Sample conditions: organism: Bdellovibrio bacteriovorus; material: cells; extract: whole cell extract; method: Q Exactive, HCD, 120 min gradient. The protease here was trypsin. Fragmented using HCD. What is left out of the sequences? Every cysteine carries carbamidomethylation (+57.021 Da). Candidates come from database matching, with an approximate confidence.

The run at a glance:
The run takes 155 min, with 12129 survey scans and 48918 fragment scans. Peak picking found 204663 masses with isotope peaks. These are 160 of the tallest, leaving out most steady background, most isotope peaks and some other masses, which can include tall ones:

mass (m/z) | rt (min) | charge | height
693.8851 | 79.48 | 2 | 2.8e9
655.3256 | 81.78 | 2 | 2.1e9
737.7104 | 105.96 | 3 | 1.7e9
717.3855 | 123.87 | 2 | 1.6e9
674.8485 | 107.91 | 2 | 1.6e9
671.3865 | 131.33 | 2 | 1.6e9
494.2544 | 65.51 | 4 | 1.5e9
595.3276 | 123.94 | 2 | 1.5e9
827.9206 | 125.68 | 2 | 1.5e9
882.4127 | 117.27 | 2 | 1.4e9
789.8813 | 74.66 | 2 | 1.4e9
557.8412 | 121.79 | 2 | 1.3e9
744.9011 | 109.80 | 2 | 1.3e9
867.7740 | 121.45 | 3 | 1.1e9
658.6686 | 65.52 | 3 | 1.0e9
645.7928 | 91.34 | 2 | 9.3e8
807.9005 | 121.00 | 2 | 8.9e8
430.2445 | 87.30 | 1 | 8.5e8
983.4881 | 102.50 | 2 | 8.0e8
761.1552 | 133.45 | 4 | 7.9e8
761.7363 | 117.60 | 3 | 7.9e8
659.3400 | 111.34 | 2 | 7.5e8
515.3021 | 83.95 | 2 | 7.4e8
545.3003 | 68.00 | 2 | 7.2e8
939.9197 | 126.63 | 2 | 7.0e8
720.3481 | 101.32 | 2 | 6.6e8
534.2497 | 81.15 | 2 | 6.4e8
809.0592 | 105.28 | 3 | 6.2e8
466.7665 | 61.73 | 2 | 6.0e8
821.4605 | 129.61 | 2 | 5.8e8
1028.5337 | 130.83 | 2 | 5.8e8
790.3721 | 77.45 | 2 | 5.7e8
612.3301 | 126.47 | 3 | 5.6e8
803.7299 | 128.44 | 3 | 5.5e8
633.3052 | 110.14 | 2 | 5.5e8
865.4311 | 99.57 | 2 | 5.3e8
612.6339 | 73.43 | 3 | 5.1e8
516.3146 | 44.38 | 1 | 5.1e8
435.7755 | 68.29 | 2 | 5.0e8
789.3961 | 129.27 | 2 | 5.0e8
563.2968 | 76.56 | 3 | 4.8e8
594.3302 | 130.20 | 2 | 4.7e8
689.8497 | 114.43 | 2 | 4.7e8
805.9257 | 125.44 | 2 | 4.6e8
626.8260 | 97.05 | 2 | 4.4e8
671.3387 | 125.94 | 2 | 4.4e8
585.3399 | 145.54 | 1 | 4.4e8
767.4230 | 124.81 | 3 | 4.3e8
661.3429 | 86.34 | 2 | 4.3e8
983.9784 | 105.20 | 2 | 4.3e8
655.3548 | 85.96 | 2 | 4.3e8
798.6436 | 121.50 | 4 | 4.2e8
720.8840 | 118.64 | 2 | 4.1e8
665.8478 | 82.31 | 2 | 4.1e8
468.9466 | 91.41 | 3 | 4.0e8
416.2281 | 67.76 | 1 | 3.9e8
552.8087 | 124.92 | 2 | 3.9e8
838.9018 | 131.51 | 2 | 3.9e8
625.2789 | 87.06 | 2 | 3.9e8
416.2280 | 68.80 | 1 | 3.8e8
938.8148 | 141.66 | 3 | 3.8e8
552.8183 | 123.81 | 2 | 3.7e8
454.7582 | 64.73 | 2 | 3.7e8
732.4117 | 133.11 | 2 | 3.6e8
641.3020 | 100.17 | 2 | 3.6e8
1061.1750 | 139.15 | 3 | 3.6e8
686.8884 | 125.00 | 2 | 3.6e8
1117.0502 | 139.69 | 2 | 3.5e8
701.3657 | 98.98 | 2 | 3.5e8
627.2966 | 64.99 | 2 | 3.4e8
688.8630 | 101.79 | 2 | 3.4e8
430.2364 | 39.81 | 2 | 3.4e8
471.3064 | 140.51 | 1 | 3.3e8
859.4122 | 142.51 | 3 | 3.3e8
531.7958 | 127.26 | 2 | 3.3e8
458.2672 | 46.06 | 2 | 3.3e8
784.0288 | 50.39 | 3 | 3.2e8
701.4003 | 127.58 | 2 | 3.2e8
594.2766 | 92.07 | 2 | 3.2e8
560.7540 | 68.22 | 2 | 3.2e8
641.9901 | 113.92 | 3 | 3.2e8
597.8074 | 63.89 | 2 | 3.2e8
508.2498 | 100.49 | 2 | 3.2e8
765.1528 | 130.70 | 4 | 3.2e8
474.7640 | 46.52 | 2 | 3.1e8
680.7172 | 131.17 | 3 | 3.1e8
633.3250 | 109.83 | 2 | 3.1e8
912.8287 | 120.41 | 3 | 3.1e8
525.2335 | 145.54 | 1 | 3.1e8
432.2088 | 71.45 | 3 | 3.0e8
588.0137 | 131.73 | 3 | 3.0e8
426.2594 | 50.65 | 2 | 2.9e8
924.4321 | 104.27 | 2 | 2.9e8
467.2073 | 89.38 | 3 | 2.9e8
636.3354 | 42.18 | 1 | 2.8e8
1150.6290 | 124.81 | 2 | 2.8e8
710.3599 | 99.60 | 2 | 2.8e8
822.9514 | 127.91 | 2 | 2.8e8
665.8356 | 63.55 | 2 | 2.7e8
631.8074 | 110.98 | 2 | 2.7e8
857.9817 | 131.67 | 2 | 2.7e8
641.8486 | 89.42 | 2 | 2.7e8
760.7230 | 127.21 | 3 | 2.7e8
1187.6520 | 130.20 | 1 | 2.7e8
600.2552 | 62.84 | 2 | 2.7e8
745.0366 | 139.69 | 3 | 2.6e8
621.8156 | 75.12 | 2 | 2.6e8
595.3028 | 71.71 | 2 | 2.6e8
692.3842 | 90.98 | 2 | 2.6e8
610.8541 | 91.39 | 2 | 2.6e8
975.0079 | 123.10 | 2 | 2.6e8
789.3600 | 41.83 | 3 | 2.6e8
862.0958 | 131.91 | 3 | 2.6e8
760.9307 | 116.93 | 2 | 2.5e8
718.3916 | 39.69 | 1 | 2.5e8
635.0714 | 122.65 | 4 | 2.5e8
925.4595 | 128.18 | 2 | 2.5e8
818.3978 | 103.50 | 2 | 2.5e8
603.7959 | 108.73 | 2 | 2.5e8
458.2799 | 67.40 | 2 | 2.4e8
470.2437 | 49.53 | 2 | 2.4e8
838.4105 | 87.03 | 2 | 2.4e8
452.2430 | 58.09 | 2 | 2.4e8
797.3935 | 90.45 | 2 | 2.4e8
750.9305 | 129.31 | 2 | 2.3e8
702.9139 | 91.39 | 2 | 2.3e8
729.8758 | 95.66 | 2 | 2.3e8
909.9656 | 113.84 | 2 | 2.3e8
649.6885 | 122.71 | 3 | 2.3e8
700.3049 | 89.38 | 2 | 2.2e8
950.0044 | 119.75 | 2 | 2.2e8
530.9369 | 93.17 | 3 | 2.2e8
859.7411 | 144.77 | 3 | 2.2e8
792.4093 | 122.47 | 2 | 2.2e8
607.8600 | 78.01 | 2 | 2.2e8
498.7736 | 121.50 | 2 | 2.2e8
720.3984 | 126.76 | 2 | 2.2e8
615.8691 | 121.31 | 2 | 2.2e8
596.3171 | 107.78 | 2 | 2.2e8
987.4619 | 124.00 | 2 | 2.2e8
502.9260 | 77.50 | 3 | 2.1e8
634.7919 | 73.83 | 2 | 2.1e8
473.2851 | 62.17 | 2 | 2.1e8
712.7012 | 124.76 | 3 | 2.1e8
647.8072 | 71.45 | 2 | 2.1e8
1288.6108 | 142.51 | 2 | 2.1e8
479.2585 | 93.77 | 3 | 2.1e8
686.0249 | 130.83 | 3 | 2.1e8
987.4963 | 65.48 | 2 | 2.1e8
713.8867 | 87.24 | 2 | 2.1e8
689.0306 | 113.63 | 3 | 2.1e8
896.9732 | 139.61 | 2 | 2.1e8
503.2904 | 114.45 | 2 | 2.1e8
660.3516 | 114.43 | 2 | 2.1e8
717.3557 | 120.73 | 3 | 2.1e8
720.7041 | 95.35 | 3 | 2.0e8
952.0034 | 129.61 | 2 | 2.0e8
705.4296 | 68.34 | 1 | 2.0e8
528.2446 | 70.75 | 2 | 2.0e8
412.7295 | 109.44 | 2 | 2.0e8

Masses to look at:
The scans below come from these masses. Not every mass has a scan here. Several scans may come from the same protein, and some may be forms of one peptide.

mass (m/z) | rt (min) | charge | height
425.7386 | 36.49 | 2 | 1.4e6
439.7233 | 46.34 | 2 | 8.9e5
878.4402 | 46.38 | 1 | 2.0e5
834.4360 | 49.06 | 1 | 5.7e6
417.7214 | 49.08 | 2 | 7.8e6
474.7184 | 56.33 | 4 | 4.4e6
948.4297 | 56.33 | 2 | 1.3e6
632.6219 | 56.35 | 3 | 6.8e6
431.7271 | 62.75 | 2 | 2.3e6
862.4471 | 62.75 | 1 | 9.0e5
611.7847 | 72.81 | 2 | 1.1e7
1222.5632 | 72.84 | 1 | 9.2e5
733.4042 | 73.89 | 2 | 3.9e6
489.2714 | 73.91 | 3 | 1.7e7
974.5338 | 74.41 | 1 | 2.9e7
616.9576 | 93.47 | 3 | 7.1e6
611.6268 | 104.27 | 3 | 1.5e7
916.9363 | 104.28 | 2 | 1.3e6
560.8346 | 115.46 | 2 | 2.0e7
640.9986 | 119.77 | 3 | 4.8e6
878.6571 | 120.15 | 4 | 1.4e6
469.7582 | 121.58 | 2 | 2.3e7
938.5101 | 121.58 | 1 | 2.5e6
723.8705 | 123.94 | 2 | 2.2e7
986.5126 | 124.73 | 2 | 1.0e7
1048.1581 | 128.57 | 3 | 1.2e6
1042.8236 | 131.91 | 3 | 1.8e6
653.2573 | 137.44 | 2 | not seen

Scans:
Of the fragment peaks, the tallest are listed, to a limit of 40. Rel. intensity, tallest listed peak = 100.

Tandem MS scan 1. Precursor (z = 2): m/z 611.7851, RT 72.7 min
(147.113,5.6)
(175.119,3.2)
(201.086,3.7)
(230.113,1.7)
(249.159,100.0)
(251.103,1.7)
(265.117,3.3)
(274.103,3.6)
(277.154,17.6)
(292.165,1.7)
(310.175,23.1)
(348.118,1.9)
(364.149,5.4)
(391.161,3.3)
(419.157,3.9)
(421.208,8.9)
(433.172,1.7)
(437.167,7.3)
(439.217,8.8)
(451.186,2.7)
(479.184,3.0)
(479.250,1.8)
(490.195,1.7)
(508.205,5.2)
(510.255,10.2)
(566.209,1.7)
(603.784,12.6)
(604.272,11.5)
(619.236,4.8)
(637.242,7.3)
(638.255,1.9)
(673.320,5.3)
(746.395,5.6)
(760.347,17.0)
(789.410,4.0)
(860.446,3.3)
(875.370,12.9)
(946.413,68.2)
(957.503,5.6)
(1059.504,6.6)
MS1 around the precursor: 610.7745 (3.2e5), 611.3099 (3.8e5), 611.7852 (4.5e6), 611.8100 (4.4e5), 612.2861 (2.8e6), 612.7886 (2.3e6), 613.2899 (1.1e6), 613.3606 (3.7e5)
ID: YIADSYAEYK
Probability: 99%
Source protein: Isovaleryl-CoA dehydrogenase (Bd1201, Q6MNP2)
Assigned peaks:
- 147.113: y(1)
- 201.086: int. AE
- 249.159: a(2)
- 251.103: int. SY
- 274.103: int. ADS
- 277.154: b(2)
- 292.165: y(2)-H2O
- 310.175: y(2)
- 364.149: int. YAE
- 421.208: y(3)-H2O
- 437.167: int. ADSY
- 439.217: y(3)
- 510.255: y(4)
- 673.320: y(5)
- 760.347: y(6)
- 875.370: y(7)
- 946.413: y(8)
- 1059.504: y(9)

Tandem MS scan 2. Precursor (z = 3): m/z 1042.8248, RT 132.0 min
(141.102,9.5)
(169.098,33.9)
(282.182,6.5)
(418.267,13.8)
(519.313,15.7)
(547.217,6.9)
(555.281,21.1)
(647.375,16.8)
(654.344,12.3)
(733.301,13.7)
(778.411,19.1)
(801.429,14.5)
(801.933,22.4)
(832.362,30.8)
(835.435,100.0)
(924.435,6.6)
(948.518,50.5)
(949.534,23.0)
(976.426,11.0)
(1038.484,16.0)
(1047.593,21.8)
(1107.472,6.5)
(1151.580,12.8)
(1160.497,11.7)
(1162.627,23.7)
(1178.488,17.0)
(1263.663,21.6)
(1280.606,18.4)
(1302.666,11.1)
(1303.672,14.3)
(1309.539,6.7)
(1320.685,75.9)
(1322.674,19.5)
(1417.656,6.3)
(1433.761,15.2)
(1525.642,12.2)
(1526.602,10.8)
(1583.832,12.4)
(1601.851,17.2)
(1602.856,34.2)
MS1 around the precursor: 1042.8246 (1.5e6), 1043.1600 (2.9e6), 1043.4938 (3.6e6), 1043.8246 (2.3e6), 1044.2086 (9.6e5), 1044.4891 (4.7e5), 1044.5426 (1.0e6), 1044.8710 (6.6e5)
ID: LCSGEWVGSMAMSEPAIGTDVLGMQTTAVK
Probability: 99%
Source protein: Isovaleryl-CoA dehydrogenase (Bd1201, Q6MNP2)
Assigned peaks:
- 141.102: int. PA-CO
- 169.098: int. PA
- 282.182: int. PAI
- 418.267: y(4)
- 519.313: y(5)
- 547.217: b(5)
- 555.281: int. PAIGTD
- 647.375: y(6)
- 733.301: b(6)
- 778.411: y(7)
- 801.429: y(16)^2+
- 801.933: y(16)^2+ M+1
- 832.362: b(7)
- 835.435: y(8)
- 948.518: y(9)
- 976.426: b(9)
- 1047.593: y(10)
- 1107.472: b(10)
- 1160.497: b(11)-H2O
- 1162.627: y(11)
- 1178.488: b(11)
- 1263.663: y(12)
- 1302.666: y(13)-H2O
- 1303.672: y(13)-NH3
- 1309.539: b(12)
- 1320.685: y(13)
- 1433.761: y(14)
- 1525.642: b(14)
- 1583.832: y(16)-H2O
- 1601.851: y(16)

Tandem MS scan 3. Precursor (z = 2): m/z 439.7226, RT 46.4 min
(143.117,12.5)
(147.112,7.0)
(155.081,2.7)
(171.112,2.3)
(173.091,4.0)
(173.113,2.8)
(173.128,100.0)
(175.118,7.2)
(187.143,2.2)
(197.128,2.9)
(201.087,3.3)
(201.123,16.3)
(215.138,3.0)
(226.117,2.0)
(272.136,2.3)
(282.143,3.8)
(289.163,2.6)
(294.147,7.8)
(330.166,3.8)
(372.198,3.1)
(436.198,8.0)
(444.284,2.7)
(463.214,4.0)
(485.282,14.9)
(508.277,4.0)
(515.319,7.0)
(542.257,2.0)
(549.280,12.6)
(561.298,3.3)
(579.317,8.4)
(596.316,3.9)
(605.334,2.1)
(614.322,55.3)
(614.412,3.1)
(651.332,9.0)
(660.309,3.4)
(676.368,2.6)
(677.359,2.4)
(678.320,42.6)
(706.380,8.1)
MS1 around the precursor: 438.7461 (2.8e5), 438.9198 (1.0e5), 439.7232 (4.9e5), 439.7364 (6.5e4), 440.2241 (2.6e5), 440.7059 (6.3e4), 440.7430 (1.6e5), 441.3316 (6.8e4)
ID: SIEIM[Oxidation]NR
Probability: 99%
Source protein: Isovaleryl-CoA dehydrogenase (Bd1201, Q6MNP2)
Assigned peaks:
- 173.128: a(2)
- 175.118: y(1)
- 201.123: b(2)
- 272.136: y(2)-NH3
- 289.163: y(2)
- 330.166: b(3)
- 372.198: y(3)-CH4SO
- 436.198: y(3)
- 485.282: y(4)-CH4SO
- 549.280: y(4)
- 614.322: y(5)-CH4SO
- 660.309: y(5)-H2O
- 678.320: y(5)

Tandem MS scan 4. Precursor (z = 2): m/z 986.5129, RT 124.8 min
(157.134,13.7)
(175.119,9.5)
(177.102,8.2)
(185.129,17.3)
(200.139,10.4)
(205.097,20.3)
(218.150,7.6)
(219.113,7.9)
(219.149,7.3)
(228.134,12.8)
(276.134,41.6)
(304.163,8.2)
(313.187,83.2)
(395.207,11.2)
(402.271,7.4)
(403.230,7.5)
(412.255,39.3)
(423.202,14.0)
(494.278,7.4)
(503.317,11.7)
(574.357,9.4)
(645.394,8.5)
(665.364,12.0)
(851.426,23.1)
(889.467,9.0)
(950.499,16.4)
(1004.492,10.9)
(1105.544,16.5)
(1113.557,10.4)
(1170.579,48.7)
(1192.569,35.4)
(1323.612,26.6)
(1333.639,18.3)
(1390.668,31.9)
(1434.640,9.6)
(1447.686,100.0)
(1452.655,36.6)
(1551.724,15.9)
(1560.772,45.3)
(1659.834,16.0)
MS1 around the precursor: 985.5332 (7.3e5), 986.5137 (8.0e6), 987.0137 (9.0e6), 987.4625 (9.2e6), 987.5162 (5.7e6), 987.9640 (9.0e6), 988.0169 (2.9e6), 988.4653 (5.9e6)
ID: AIQVLGGYGYVGEYVVER
Probability: 99%
Source protein: Isovaleryl-CoA dehydrogenase (Bd1201, Q6MNP2)
Assigned peaks:
- 157.134: a(2)
- 175.119: y(1)
- 185.129: b(2)
- 200.139: int. QV-CO
- 228.134: int. QV
- 304.163: y(2)
- 313.187: b(3)
- 403.230: y(3)
- 412.255: b(4)
- 665.364: y(5)
- 851.426: y(7)
- 950.499: y(8)
- 1113.557: y(9)
- 1170.579: y(10)
- 1333.639: y(11)
- 1390.668: y(12)
- 1447.686: y(13)
- 1560.772: y(14)
- 1659.834: y(15)
Probably co-isolated: GFAFVEMSTDDEAATAIAK [z=2] - b(2) 205.097, y(2) 218.150, b(3) 276.134, y(4) 402.271, b(4) 423.202, y(5) 503.317, y(6) 574.357, y(7) 645.394, y(9) 889.467, y(10) 1004.492, y(11) 1105.544, y(12) 1192.569, y(13) 1323.612, y(14) 1452.655, y(15) 1551.724

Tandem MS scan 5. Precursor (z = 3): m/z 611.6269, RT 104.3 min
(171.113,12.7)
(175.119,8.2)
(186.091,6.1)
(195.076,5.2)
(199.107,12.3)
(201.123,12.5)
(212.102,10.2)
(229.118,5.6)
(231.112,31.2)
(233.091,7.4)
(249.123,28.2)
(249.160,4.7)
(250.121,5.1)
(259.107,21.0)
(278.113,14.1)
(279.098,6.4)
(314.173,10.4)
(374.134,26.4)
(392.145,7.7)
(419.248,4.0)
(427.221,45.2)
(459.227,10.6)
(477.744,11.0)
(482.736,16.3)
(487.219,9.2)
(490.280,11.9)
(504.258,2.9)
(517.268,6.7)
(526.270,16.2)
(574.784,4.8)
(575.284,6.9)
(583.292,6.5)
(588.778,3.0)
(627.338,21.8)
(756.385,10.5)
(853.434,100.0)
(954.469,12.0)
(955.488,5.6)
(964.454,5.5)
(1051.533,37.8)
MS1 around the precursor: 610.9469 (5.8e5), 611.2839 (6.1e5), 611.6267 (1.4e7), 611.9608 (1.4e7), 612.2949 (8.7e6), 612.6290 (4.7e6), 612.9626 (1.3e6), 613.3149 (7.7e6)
ID: EFDLYNPTPEHAMLR
Probability: 99%
Source protein: Isovaleryl-CoA dehydrogenase (Bd1201, Q6MNP2)
Assigned peaks:
- 171.113: int. PT-CO
- 175.119: y(1)
- 199.107: int. PT
- 201.123: int. DL-CO
- 212.102: int. NP
- 229.118: int. DL
- 249.123: a(2)
- 259.107: b(2)-H2O
- 278.113: int. YN
- 314.173: y(5)^2+
- 374.134: b(3)-H2O
- 392.145: b(3)
- 427.221: y(7)^2+
- 477.744: y(8)^2+
- 487.219: b(4)-H2O
- 490.280: y(4)
- 517.268: y(9)-H2O^2+
- 526.270: y(9)^2+
- 574.784: y(10)-NH3^2+
- 583.292: y(10)^2+
- 627.338: y(5)
- 756.385: y(6)
- 853.434: y(7)
- 1051.533: y(9)

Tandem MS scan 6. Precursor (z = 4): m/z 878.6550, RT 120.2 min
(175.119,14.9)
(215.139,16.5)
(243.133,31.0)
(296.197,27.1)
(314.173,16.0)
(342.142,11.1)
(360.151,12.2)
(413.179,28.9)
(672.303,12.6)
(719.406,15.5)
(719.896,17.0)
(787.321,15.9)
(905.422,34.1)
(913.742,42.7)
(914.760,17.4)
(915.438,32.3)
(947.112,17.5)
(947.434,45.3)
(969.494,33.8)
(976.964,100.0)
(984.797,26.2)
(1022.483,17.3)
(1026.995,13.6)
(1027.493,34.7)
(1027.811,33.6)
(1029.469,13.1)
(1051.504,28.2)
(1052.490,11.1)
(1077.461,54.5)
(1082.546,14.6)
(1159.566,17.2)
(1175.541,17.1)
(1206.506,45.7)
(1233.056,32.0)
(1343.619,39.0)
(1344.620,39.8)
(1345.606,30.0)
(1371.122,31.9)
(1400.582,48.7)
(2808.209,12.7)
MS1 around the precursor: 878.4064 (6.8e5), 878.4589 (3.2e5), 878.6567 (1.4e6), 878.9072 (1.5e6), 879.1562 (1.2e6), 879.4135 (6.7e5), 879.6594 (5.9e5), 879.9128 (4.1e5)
ID: GSNTAELVFQDCHVPASALIGHEGDSMLHMMR via the M+1 peak
Probability: 85%
Competing matches: anything else (15%)
Source protein: Isovaleryl-CoA dehydrogenase (Bd1201, Q6MNP2)
Assigned peaks:
- 175.119: y(1)
- 314.173: int. AEL
- 342.142: b(4)-H2O
- 360.151: b(4)
- 413.179: b(5)-H2O
- 905.422: y(7)
- 913.742: y(24)^3+
- 976.964: y(18)^2+
- 1027.493: y(27)^3+
- 1077.461: y(9)
- 1206.506: y(10)
- 1400.582: y(12)

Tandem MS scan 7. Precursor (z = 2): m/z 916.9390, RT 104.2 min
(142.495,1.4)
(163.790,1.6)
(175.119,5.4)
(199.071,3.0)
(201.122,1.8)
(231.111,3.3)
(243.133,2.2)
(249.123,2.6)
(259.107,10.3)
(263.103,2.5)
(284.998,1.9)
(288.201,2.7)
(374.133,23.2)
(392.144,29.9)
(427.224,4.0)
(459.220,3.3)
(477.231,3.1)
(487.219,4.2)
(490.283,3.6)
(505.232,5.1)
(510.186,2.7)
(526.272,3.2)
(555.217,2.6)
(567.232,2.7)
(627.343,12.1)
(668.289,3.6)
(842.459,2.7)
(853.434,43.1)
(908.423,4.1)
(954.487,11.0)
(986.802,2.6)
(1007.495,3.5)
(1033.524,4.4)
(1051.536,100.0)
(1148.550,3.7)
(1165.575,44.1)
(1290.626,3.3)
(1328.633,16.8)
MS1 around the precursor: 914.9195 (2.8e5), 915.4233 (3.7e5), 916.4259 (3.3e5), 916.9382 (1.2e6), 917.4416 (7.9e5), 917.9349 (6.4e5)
The same neutral mass as scan 5, in a different charge state and at about the same time. Shared peaks include that scan's b(3), y(1), y(4), y(5), y(7), y(7)^2+, y(9) and y(9)^2+.
ID: EFDLYNPTPEHAMLR
Probability: 99%
Source protein: Isovaleryl-CoA dehydrogenase (Bd1201, Q6MNP2)
Assigned peaks:
- 175.119: y(1)
- 249.123: a(2)
- 259.107: b(2)-H2O
- 263.103: int. FD
- 288.201: y(2)
- 374.133: b(3)-H2O
- 392.144: b(3)
- 427.224: y(7)^2+
- 477.231: a(4)
- 487.219: b(4)-H2O
- 490.283: y(4)
- 505.232: b(4)
- 526.272: y(9)^2+
- 627.343: y(5)
- 668.289: b(5)
- 853.434: y(7)
- 908.423: precursor-NH3^2+
- 954.487: y(8)
- 1033.524: y(9)-H2O
- 1051.536: y(9)
- 1148.550: y(10)-NH3
- 1165.575: y(10)
- 1328.633: y(11)

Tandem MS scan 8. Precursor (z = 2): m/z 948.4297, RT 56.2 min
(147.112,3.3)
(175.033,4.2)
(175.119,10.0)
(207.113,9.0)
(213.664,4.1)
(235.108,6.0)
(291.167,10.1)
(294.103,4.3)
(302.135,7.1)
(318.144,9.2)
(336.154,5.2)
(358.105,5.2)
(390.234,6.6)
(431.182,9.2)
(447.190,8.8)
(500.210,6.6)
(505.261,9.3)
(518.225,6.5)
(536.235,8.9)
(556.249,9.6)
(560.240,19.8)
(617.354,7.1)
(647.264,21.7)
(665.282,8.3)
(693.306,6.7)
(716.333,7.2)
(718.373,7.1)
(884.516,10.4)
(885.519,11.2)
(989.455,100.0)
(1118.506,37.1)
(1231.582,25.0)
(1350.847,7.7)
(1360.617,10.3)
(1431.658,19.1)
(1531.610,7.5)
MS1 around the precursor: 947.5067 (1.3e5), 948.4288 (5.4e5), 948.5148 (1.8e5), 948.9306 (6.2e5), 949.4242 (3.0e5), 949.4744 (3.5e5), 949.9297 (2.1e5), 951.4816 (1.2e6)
ID: SFTEAEIEPQAHEHDR
Probability: 99%
Source protein: Isovaleryl-CoA dehydrogenase (Bd1201, Q6MNP2)
Assigned peaks:
- 175.119: y(1)
- 207.113: a(2)
- 235.108: b(2)
- 302.135: int. TEA
- 318.144: b(3)-H2O
- 336.154: b(3)
- 447.190: b(4)-H2O
- 518.225: b(5)-H2O
- 536.235: b(5)
- 556.249: y(4)
- 647.264: b(6)-H2O
- 665.282: b(6)
- 693.306: y(5)
- 716.333: y(12)^2+
- 989.455: y(8)
- 1118.506: y(9)
- 1231.582: y(10)
- 1360.617: y(11)
- 1431.658: y(12)

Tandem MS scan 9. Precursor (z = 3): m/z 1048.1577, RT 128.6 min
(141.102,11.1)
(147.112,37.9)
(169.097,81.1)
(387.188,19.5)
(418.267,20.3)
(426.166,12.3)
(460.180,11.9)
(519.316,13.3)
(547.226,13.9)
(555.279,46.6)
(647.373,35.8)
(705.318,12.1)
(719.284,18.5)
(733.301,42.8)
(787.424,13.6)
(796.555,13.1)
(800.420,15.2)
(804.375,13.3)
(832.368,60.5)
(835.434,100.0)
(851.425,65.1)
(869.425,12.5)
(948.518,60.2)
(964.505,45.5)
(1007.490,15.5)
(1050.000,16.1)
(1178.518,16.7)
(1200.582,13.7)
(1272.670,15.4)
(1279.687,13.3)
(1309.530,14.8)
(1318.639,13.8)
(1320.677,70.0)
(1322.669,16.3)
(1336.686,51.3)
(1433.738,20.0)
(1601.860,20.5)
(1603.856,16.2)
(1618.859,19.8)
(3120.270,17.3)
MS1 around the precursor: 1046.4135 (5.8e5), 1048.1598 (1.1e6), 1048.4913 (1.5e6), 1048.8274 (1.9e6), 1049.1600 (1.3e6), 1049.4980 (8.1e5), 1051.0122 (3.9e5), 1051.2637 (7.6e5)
Compared with scan 2, this peptide measures about 16.00 Da heavier. The peaks in common include that scan's b(7), y(4), y(5), y(6), y(8), y(9), y(13) and y(16).
ID: LCSGEWVGSMAM[Oxidation]SEPAIGTDVLGMQTTAVK
Probability: 65%
Competing matches: LCSGEWVGSM[Oxidation]AMSEPAIGTDVLGMQTTAVK (20%); anything else (15%)
Source protein: Isovaleryl-CoA dehydrogenase (Bd1201, Q6MNP2)
Assigned peaks for the first candidate:
- 141.102: int. PA-CO
- 147.112: y(1)
- 169.097: int. PA
- 387.188: int. IGTD
- 418.267: y(4)
- 460.180: int. SGEW
- 519.316: y(5)
- 547.226: b(5)
- 555.279: int. PAIGTD
- 647.373: y(6)
- 733.301: b(6)
- 804.375: a(7)
- 832.368: b(7)
- 835.434: y(8)
- 948.518: y(9)
- 1178.518: b(11)
- 1320.677: y(13)
- 1601.860: y(16)

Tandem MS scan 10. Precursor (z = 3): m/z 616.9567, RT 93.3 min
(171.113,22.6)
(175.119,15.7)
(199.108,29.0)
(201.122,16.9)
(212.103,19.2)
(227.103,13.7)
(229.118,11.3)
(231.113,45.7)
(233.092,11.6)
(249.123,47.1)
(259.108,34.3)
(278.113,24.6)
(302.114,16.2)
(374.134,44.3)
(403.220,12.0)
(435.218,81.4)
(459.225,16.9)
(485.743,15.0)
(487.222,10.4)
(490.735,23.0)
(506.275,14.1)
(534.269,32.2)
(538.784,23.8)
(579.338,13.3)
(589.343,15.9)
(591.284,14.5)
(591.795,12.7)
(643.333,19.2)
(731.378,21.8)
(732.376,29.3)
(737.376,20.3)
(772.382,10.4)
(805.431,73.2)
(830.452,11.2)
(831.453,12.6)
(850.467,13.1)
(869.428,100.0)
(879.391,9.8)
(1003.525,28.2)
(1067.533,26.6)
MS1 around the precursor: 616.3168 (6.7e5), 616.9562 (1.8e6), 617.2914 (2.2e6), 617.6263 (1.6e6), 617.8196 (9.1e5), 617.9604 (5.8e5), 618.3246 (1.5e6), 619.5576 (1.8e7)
Against scan 7, this peptide measures about 15.98 Da heavier. Shared peaks include that scan's y(1). Shifted by that mass, divided by the ion's charge: that scan's y(4) to 506.275, y(5) to 643.333, y(7) to 869.428, y(7)^2+ to 435.218, y(9) to 1067.533.
ID: EFDLYNPTPEHAM[Oxidation]LR
Probability: 99%
Source protein: Isovaleryl-CoA dehydrogenase (Bd1201, Q6MNP2)
Assigned peaks:
- 171.113: int. PT-CO
- 175.119: y(1)
- 199.108: int. PT
- 201.122: int. DL-CO
- 212.103: int. NP
- 227.103: int. PE
- 229.118: int. DL
- 249.123: a(2)
- 259.108: b(2)-H2O
- 278.113: int. YN
- 374.134: b(3)-H2O
- 403.220: y(7)-CH4SO^2+
- 435.218: y(7)^2+
- 485.743: y(8)^2+
- 487.222: b(4)-H2O
- 506.275: y(4)
- 534.269: y(9)^2+
- 579.338: y(5)-CH4SO
- 591.284: y(10)^2+
- 643.333: y(5)
- 772.382: y(6)
- 805.431: y(7)-CH4SO
- 869.428: y(7)
- 879.391: b(7)
- 1003.525: y(9)-CH4SO
- 1067.533: y(9)

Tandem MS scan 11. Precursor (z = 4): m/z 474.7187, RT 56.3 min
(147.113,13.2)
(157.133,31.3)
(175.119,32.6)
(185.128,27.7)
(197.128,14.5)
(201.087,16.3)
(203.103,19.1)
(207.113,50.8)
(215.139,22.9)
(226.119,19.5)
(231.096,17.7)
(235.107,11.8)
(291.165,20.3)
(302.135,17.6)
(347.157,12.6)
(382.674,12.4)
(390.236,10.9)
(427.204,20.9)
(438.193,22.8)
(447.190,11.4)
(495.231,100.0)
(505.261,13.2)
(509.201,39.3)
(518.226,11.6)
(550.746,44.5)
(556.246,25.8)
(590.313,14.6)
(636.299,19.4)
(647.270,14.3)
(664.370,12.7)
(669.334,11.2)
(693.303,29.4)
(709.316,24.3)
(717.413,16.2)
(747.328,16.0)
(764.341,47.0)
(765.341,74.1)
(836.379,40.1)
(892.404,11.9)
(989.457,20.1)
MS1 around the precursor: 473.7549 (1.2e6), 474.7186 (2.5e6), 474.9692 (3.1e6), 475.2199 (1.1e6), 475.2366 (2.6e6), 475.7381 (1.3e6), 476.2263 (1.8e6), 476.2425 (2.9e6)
Same neutral mass as scan 8, at another charge and at about the same time. Recurring here: that scan's b(2), y(1), y(4), y(5) and y(8).
ID: SFTEAEIEPQAHEHDR
Probability: 99%
Source protein: Isovaleryl-CoA dehydrogenase (Bd1201, Q6MNP2)
Assigned peaks:
- 175.119: y(1)
- 201.087: int. EA
- 203.103: int. TE-CO
- 207.113: a(2)
- 226.119: int. PQ
- 231.096: int. TE
- 235.107: b(2)
- 302.135: int. TEA
- 347.157: y(5)^2+
- 382.674: y(6)^2+
- 427.204: y(3)
- 438.193: y(7)-NH3^2+
- 447.190: b(4)-H2O
- 495.231: y(8)^2+
- 518.226: b(5)-H2O
- 550.746: y(9)-H2O^2+
- 556.246: y(4)
- 647.270: b(6)-H2O
- 693.303: y(5)
- 764.341: y(6)
- 892.404: y(7)
- 989.457: y(8)

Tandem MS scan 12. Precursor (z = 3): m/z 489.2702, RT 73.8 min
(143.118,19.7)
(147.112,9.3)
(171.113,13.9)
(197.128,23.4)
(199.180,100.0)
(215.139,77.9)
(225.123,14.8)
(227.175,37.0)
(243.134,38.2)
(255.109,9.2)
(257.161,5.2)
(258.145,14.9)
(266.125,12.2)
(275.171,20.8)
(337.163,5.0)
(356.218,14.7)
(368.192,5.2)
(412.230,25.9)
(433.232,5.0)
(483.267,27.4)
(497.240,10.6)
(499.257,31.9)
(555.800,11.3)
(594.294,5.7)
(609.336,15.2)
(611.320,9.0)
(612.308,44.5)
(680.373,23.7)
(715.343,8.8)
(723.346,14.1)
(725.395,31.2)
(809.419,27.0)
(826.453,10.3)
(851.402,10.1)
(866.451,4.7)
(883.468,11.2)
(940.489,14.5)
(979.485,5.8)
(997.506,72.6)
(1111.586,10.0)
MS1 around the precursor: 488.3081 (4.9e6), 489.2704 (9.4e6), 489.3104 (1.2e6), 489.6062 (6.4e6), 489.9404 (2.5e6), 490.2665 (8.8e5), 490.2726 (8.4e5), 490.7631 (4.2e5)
ID: LLEIGGGTLEAHQK
Probability: 70%
Competing matches: LLEIGGGTIEAHQK (25%)
Source protein: Isovaleryl-CoA dehydrogenase (Bd1201, Q6MNP2)
Assigned peaks for the first candidate:
- 143.118: int. IG-CO
- 147.112: y(1)
- 171.113: int. IG
- 197.128: int. TL-H2O
- 199.180: a(2)
- 215.139: int. TL
- 225.123: int. LE-H2O
- 227.175: b(2)
- 243.134: int. LE
- 257.161: y(2)-H2O
- 258.145: y(2)-NH3
- 266.125: int. HQ
- 275.171: y(2)
- 337.163: int. AHQ
- 356.218: b(3)
- 412.230: y(3)
- 433.232: y(8)-H2O^2+
- 483.267: y(4)
- 499.257: y(10)^2+
- 555.800: y(11)^2+
- 594.294: y(5)-H2O
- 611.320: y(12)-H2O^2+
- 612.308: y(5)
- 725.395: y(6)
- 809.419: y(7)-NH3
- 883.468: y(8)
- 940.489: y(9)
- 979.485: y(10)-H2O
- 997.506: y(10)

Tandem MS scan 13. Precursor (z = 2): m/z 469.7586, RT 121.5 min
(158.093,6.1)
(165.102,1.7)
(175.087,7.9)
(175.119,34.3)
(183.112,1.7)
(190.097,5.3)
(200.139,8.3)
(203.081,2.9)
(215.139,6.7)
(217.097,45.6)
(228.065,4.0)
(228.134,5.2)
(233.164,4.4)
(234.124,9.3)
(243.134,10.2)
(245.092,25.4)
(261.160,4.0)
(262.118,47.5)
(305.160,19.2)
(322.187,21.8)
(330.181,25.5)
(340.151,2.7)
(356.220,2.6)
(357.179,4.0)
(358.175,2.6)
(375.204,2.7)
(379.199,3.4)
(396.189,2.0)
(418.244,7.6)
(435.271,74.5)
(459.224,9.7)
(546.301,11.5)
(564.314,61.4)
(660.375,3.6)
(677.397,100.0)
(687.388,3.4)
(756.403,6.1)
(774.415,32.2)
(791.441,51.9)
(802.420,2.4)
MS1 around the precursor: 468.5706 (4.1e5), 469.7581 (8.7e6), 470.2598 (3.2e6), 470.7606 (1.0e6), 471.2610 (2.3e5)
ID: FNLELFR
Probability: 99%
Source protein: Isovaleryl-CoA dehydrogenase (Bd1201, Q6MNP2)
Assigned peaks:
- 158.093: y(1)-NH3
- 175.119: y(1)
- 200.139: int. NL-CO
- 215.139: int. LE-CO
- 228.134: int. NL
- 233.164: int. LF-CO
- 234.124: a(2)
- 243.134: int. LE
- 245.092: b(2)-NH3
- 261.160: int. LF
- 262.118: b(2)
- 305.160: y(2)-NH3
- 322.187: y(2)
- 356.220: int. LEL
- 357.179: int. NLE
- 358.175: b(3)-NH3
- 375.204: b(3)
- 418.244: y(3)-NH3
- 435.271: y(3)
- 546.301: y(4)-H2O
- 564.314: y(4)
- 660.375: y(5)-NH3
- 677.397: y(5)
- 774.415: y(6)-NH3
- 791.441: y(6)

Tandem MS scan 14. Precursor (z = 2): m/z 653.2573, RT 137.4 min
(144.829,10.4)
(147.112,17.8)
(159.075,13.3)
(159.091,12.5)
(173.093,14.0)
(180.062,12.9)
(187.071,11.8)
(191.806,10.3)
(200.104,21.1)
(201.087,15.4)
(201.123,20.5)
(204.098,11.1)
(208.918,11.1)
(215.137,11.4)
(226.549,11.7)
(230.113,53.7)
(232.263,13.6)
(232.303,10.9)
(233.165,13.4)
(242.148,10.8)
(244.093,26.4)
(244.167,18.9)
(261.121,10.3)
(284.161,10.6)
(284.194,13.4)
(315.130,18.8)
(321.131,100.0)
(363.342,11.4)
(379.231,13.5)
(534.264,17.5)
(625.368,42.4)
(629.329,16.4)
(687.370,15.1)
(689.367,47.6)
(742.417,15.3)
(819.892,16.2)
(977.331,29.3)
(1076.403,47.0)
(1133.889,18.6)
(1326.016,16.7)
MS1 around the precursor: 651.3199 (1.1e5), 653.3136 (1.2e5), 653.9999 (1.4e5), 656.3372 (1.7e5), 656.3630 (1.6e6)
ID: not identified

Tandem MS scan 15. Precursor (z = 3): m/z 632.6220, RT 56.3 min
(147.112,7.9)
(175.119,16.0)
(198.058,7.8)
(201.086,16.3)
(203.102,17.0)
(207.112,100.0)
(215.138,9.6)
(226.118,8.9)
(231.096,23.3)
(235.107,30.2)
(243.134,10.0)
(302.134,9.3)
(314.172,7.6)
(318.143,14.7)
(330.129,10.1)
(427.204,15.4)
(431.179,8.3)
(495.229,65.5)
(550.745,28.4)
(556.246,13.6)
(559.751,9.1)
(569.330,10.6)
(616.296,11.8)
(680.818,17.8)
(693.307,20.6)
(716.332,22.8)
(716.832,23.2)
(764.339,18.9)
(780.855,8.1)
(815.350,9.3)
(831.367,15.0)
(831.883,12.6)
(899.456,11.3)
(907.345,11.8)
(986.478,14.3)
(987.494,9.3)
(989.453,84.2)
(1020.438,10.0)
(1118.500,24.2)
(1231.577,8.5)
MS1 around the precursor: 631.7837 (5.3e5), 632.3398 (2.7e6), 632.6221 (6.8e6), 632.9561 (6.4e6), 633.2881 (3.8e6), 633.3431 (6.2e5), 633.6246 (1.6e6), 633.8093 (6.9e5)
Same neutral mass as scan 8, at another charge and at about the same time. Recurring here: scan 8's b(2), y(1), y(4), y(5), y(8), y(9), y(10) and y(12)^2+.
ID: SFTEAEIEPQAHEHDR
Probability: 99%
Source protein: Isovaleryl-CoA dehydrogenase (Bd1201, Q6MNP2)
Assigned peaks:
- 175.119: y(1)
- 201.086: int. EA
- 203.102: int. TE-CO
- 207.112: a(2)
- 215.138: int. EI-CO
- 226.118: int. PQ
- 231.096: int. TE
- 235.107: b(2)
- 243.134: int. EI
- 302.134: int. TEA
- 314.172: int. AEI
- 318.143: b(3)-H2O
- 330.129: int. EAE
- 427.204: y(3)
- 431.179: int. TEAE
- 495.229: y(8)^2+
- 550.745: y(9)-H2O^2+
- 556.246: y(4)
- 559.751: y(9)^2+
- 616.296: y(10)^2+
- 680.818: y(11)^2+
- 693.307: y(5)
- 716.332: y(12)^2+
- 716.832: y(12)^2+ M+1
- 764.339: y(6)
- 780.855: y(13)^2+
- 989.453: y(8)
- 1118.500: y(9)
- 1231.577: y(10)

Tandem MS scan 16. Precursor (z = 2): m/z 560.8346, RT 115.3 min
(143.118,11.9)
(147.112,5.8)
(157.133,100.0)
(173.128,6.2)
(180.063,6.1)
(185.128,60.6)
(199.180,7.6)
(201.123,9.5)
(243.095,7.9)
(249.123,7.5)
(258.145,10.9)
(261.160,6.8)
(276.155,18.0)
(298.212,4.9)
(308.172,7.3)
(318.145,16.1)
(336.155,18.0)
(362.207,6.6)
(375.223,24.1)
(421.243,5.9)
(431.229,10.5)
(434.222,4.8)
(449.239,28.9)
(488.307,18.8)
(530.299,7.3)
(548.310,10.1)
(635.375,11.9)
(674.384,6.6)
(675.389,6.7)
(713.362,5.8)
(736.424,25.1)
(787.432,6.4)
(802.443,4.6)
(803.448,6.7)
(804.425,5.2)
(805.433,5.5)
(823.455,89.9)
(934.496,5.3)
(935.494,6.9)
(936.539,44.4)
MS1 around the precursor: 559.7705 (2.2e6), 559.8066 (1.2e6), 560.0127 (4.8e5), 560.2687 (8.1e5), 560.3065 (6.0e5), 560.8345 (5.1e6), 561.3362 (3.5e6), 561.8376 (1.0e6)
ID: ALISTFIVEK
Probability: 50%
Competing matches: ALISTFLVEK (50%)
Source protein: Isovaleryl-CoA dehydrogenase (Bd1201, Q6MNP2)
Assigned peaks for the first candidate:
- 147.112: y(1)
- 157.133: a(2)
- 173.128: int. IS-CO
- 185.128: b(2)
- 201.123: int. IS
- 249.123: int. TF
- 258.145: y(2)-H2O
- 261.160: int. FI
- 276.155: y(2)
- 298.212: b(3)
- 318.145: int. STF-H2O
- 336.155: int. STF
- 362.207: int. TFI
- 375.223: y(3)
- 449.239: int. ISTF
- 488.307: y(4)
- 635.375: y(5)
- 736.424: y(6)
- 823.455: y(7)
- 936.539: y(8)

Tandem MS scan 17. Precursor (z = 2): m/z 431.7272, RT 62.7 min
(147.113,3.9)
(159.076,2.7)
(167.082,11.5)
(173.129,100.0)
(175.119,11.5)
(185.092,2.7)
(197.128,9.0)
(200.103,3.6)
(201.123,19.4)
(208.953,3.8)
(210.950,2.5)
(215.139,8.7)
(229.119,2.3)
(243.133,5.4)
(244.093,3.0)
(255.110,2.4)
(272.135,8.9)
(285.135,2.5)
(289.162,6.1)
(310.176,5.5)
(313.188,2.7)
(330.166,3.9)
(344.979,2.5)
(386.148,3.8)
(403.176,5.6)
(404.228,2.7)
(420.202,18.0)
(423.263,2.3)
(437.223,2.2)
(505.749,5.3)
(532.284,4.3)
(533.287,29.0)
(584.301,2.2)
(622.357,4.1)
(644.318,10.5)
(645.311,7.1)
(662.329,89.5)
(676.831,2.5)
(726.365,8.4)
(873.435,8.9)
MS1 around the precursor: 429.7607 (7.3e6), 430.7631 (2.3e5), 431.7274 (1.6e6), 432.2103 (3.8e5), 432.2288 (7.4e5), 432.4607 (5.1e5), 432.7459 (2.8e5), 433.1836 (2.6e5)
Relative to scan 3, the neutral mass is about 15.99 Da lighter. The peaks in common include that scan's b(2), b(3), y(1) and y(2). Moved by the same mass: scan 3's y(3) to 420.202, y(4) to 533.287, y(5) to 662.329.
ID: SIEIMNR
Probability: 99%
Source protein: Isovaleryl-CoA dehydrogenase (Bd1201, Q6MNP2)
Assigned peaks:
- 173.129: a(2)
- 175.119: y(1)
- 201.123: b(2)
- 215.139: int. IE-CO
- 243.133: int. IE
- 272.135: y(2)-NH3
- 289.162: y(2)
- 330.166: b(3)
- 403.176: y(3)-NH3
- 420.202: y(3)
- 533.287: y(4)
- 644.318: y(5)-H2O
- 662.329: y(5)

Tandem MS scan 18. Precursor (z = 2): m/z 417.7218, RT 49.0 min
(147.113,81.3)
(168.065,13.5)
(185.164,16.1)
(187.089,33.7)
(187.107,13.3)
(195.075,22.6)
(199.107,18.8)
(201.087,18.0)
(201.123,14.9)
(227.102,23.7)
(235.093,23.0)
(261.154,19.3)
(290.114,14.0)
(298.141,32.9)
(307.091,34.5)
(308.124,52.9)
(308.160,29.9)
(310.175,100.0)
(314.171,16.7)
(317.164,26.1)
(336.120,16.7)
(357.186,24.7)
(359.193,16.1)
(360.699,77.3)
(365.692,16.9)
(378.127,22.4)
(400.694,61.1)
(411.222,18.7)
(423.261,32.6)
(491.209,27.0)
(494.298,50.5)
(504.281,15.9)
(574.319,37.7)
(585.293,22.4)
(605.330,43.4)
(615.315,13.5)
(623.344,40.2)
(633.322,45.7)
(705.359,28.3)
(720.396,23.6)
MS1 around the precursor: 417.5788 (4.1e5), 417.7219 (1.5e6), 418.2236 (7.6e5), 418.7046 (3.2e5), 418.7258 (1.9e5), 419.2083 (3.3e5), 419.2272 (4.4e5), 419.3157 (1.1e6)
ID: NPEALYK
Probability: 99%
Source protein: Isovaleryl-CoA dehydrogenase (Bd1201, Q6MNP2)
Assigned peaks:
- 147.113: y(1)
- 195.075: b(2)-NH3
- 298.141: int. PEA
- 310.175: y(2)
- 314.171: int. EAL
- 360.699: y(6)^2+
- 411.222: int. PEAL
- 423.261: y(3)
- 494.298: y(4)
- 605.330: y(5)-H2O
- 623.344: y(5)
- 720.396: y(6)

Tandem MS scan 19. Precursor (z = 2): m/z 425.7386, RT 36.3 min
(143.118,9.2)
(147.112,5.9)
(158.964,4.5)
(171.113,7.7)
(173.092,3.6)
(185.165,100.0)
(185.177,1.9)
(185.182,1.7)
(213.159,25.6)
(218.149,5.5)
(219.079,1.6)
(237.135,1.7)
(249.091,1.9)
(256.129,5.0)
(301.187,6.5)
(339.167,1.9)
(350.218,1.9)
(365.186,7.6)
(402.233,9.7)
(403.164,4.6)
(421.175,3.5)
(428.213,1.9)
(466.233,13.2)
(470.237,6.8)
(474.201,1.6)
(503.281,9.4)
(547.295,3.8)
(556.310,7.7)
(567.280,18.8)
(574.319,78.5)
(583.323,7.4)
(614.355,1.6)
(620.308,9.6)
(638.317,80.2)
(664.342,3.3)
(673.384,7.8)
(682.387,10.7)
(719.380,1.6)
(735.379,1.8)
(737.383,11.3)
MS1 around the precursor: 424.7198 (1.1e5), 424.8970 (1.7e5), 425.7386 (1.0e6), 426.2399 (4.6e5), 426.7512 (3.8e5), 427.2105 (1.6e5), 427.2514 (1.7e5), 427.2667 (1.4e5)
ID: LVATTM[Oxidation]AK
Probability: 99%
Source protein: Isovaleryl-CoA dehydrogenase (Bd1201, Q6MNP2)
Assigned peaks:
- 143.118: int. VA-CO
- 147.112: y(1)
- 171.113: int. VA
- 173.092: int. AT
- 185.165: a(2)
- 213.159: b(2)
- 218.149: y(2)
- 219.079: int. M[Oxidation]A
- 249.091: int. TM[Oxidation]
- 301.187: y(3)-CH4SO
- 365.186: y(3)
- 402.233: y(4)-CH4SO
- 421.175: int. ATTM[Oxidation]
- 466.233: y(4)
- 503.281: y(5)-CH4SO
- 567.280: y(5)
- 574.319: y(6)-CH4SO
- 620.308: y(6)-H2O
- 638.317: y(6)
- 673.384: y(7)-CH4SO
- 719.380: y(7)-H2O
- 737.383: y(7)

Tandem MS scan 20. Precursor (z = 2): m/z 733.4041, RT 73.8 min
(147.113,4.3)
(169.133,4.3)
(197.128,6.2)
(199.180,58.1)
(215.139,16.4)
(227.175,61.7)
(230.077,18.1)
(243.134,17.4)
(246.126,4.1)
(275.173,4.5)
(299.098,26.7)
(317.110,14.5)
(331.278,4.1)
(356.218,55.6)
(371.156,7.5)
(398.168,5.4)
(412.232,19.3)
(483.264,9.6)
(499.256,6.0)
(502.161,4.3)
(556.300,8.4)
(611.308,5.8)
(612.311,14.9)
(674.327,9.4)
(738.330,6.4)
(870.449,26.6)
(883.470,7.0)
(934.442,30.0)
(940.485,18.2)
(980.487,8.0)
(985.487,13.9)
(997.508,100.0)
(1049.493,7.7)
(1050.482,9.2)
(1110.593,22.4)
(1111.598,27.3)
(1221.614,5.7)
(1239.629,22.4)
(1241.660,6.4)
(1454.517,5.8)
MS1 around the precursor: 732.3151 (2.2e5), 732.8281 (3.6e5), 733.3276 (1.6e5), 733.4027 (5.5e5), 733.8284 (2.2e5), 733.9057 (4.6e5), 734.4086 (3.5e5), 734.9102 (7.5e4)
ID: LLEIGGGTLEAHQK
Probability: 70%
Competing matches: LLEIGGGTIEAHQK (25%)
Source protein: Isovaleryl-CoA dehydrogenase (Bd1201, Q6MNP2)
Assigned peaks for the first candidate:
- 147.113: y(1)
- 197.128: int. TL-H2O
- 199.180: a(2)
- 215.139: int. TL
- 227.175: b(2)
- 243.134: int. LE
- 275.173: y(2)
- 356.218: b(3)
- 412.232: y(3)
- 483.264: y(4)
- 499.256: y(10)^2+
- 611.308: y(12)-H2O^2+
- 612.311: y(5)
- 883.470: y(8)
- 940.485: y(9)
- 980.487: y(10)-NH3
- 997.508: y(10)
- 1110.593: y(11)
- 1111.598: y(11) M+1
- 1221.614: y(12)-H2O
- 1239.629: y(12)

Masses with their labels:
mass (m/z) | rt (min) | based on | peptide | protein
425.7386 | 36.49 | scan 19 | LVATTM[Oxidation]AK | Isovaleryl-CoA dehydrogenase (Q6MNP2)
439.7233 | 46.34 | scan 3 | SIEIM[Oxidation]NR | Isovaleryl-CoA dehydrogenase (Q6MNP2)
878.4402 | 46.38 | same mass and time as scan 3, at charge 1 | SIEIM[Oxidation]NR | Isovaleryl-CoA dehydrogenase (Q6MNP2)
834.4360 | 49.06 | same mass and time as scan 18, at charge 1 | NPEALYK | Isovaleryl-CoA dehydrogenase (Q6MNP2)
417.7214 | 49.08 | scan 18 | NPEALYK | Isovaleryl-CoA dehydrogenase (Q6MNP2)
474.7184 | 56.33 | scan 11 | SFTEAEIEPQAHEHDR | Isovaleryl-CoA dehydrogenase (Q6MNP2)
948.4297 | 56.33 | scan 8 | SFTEAEIEPQAHEHDR | Isovaleryl-CoA dehydrogenase (Q6MNP2)
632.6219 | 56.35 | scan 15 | SFTEAEIEPQAHEHDR | Isovaleryl-CoA dehydrogenase (Q6MNP2)
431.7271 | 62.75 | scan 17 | SIEIMNR | Isovaleryl-CoA dehydrogenase (Q6MNP2)
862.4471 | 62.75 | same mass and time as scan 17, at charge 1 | SIEIMNR | Isovaleryl-CoA dehydrogenase (Q6MNP2)
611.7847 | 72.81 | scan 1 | YIADSYAEYK | Isovaleryl-CoA dehydrogenase (Q6MNP2)
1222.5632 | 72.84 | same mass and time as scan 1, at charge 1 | YIADSYAEYK | Isovaleryl-CoA dehydrogenase (Q6MNP2)
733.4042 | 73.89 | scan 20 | LLEIGGGTLEAHQK (I or L uncertain) | Isovaleryl-CoA dehydrogenase (Q6MNP2)
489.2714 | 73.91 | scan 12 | LLEIGGGTLEAHQK (I or L uncertain) | Isovaleryl-CoA dehydrogenase (Q6MNP2)
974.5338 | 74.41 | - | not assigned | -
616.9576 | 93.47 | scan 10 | EFDLYNPTPEHAM[Oxidation]LR | Isovaleryl-CoA dehydrogenase (Q6MNP2)
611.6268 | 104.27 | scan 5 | EFDLYNPTPEHAMLR | Isovaleryl-CoA dehydrogenase (Q6MNP2)
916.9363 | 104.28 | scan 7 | EFDLYNPTPEHAMLR | Isovaleryl-CoA dehydrogenase (Q6MNP2)
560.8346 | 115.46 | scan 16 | ALISTFIVEK (I or L uncertain) | Isovaleryl-CoA dehydrogenase (Q6MNP2)
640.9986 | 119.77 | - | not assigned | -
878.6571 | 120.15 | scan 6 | GSNTAELVFQDCHVPASALIGHEGDSMLHMMR via the M+1 peak | Isovaleryl-CoA dehydrogenase (Q6MNP2)
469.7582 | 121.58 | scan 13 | FNLELFR | Isovaleryl-CoA dehydrogenase (Q6MNP2)
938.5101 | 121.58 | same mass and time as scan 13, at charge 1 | FNLELFR | Isovaleryl-CoA dehydrogenase (Q6MNP2)
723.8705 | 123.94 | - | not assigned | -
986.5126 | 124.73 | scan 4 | AIQVLGGYGYVGEYVVER | Isovaleryl-CoA dehydrogenase (Q6MNP2)
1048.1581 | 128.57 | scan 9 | LCSGEWVGSMAM[Oxidation]SEPAIGTDVLGMQTTAVK (site uncertain) | Isovaleryl-CoA dehydrogenase (Q6MNP2)
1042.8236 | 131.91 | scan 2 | LCSGEWVGSMAMSEPAIGTDVLGMQTTAVK | Isovaleryl-CoA dehydrogenase (Q6MNP2)
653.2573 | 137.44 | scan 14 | not assigned | -

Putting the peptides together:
- Scans 1, 2, 3, 4, 5, 6, 7, 8, 9, 10, 11, 12, 13, 15, 16, 17, 18, 19 and 20: 12 peptides of Isovaleryl-CoA dehydrogenase (Bd1201, Q6MNP2). These scans cover residues 33-47, 52-67, 71-77, 148-177, 219-228, 247-278, 298-304, 325-334, 363-370, 376-393, 400-413 and 422-428 of its 428 residues.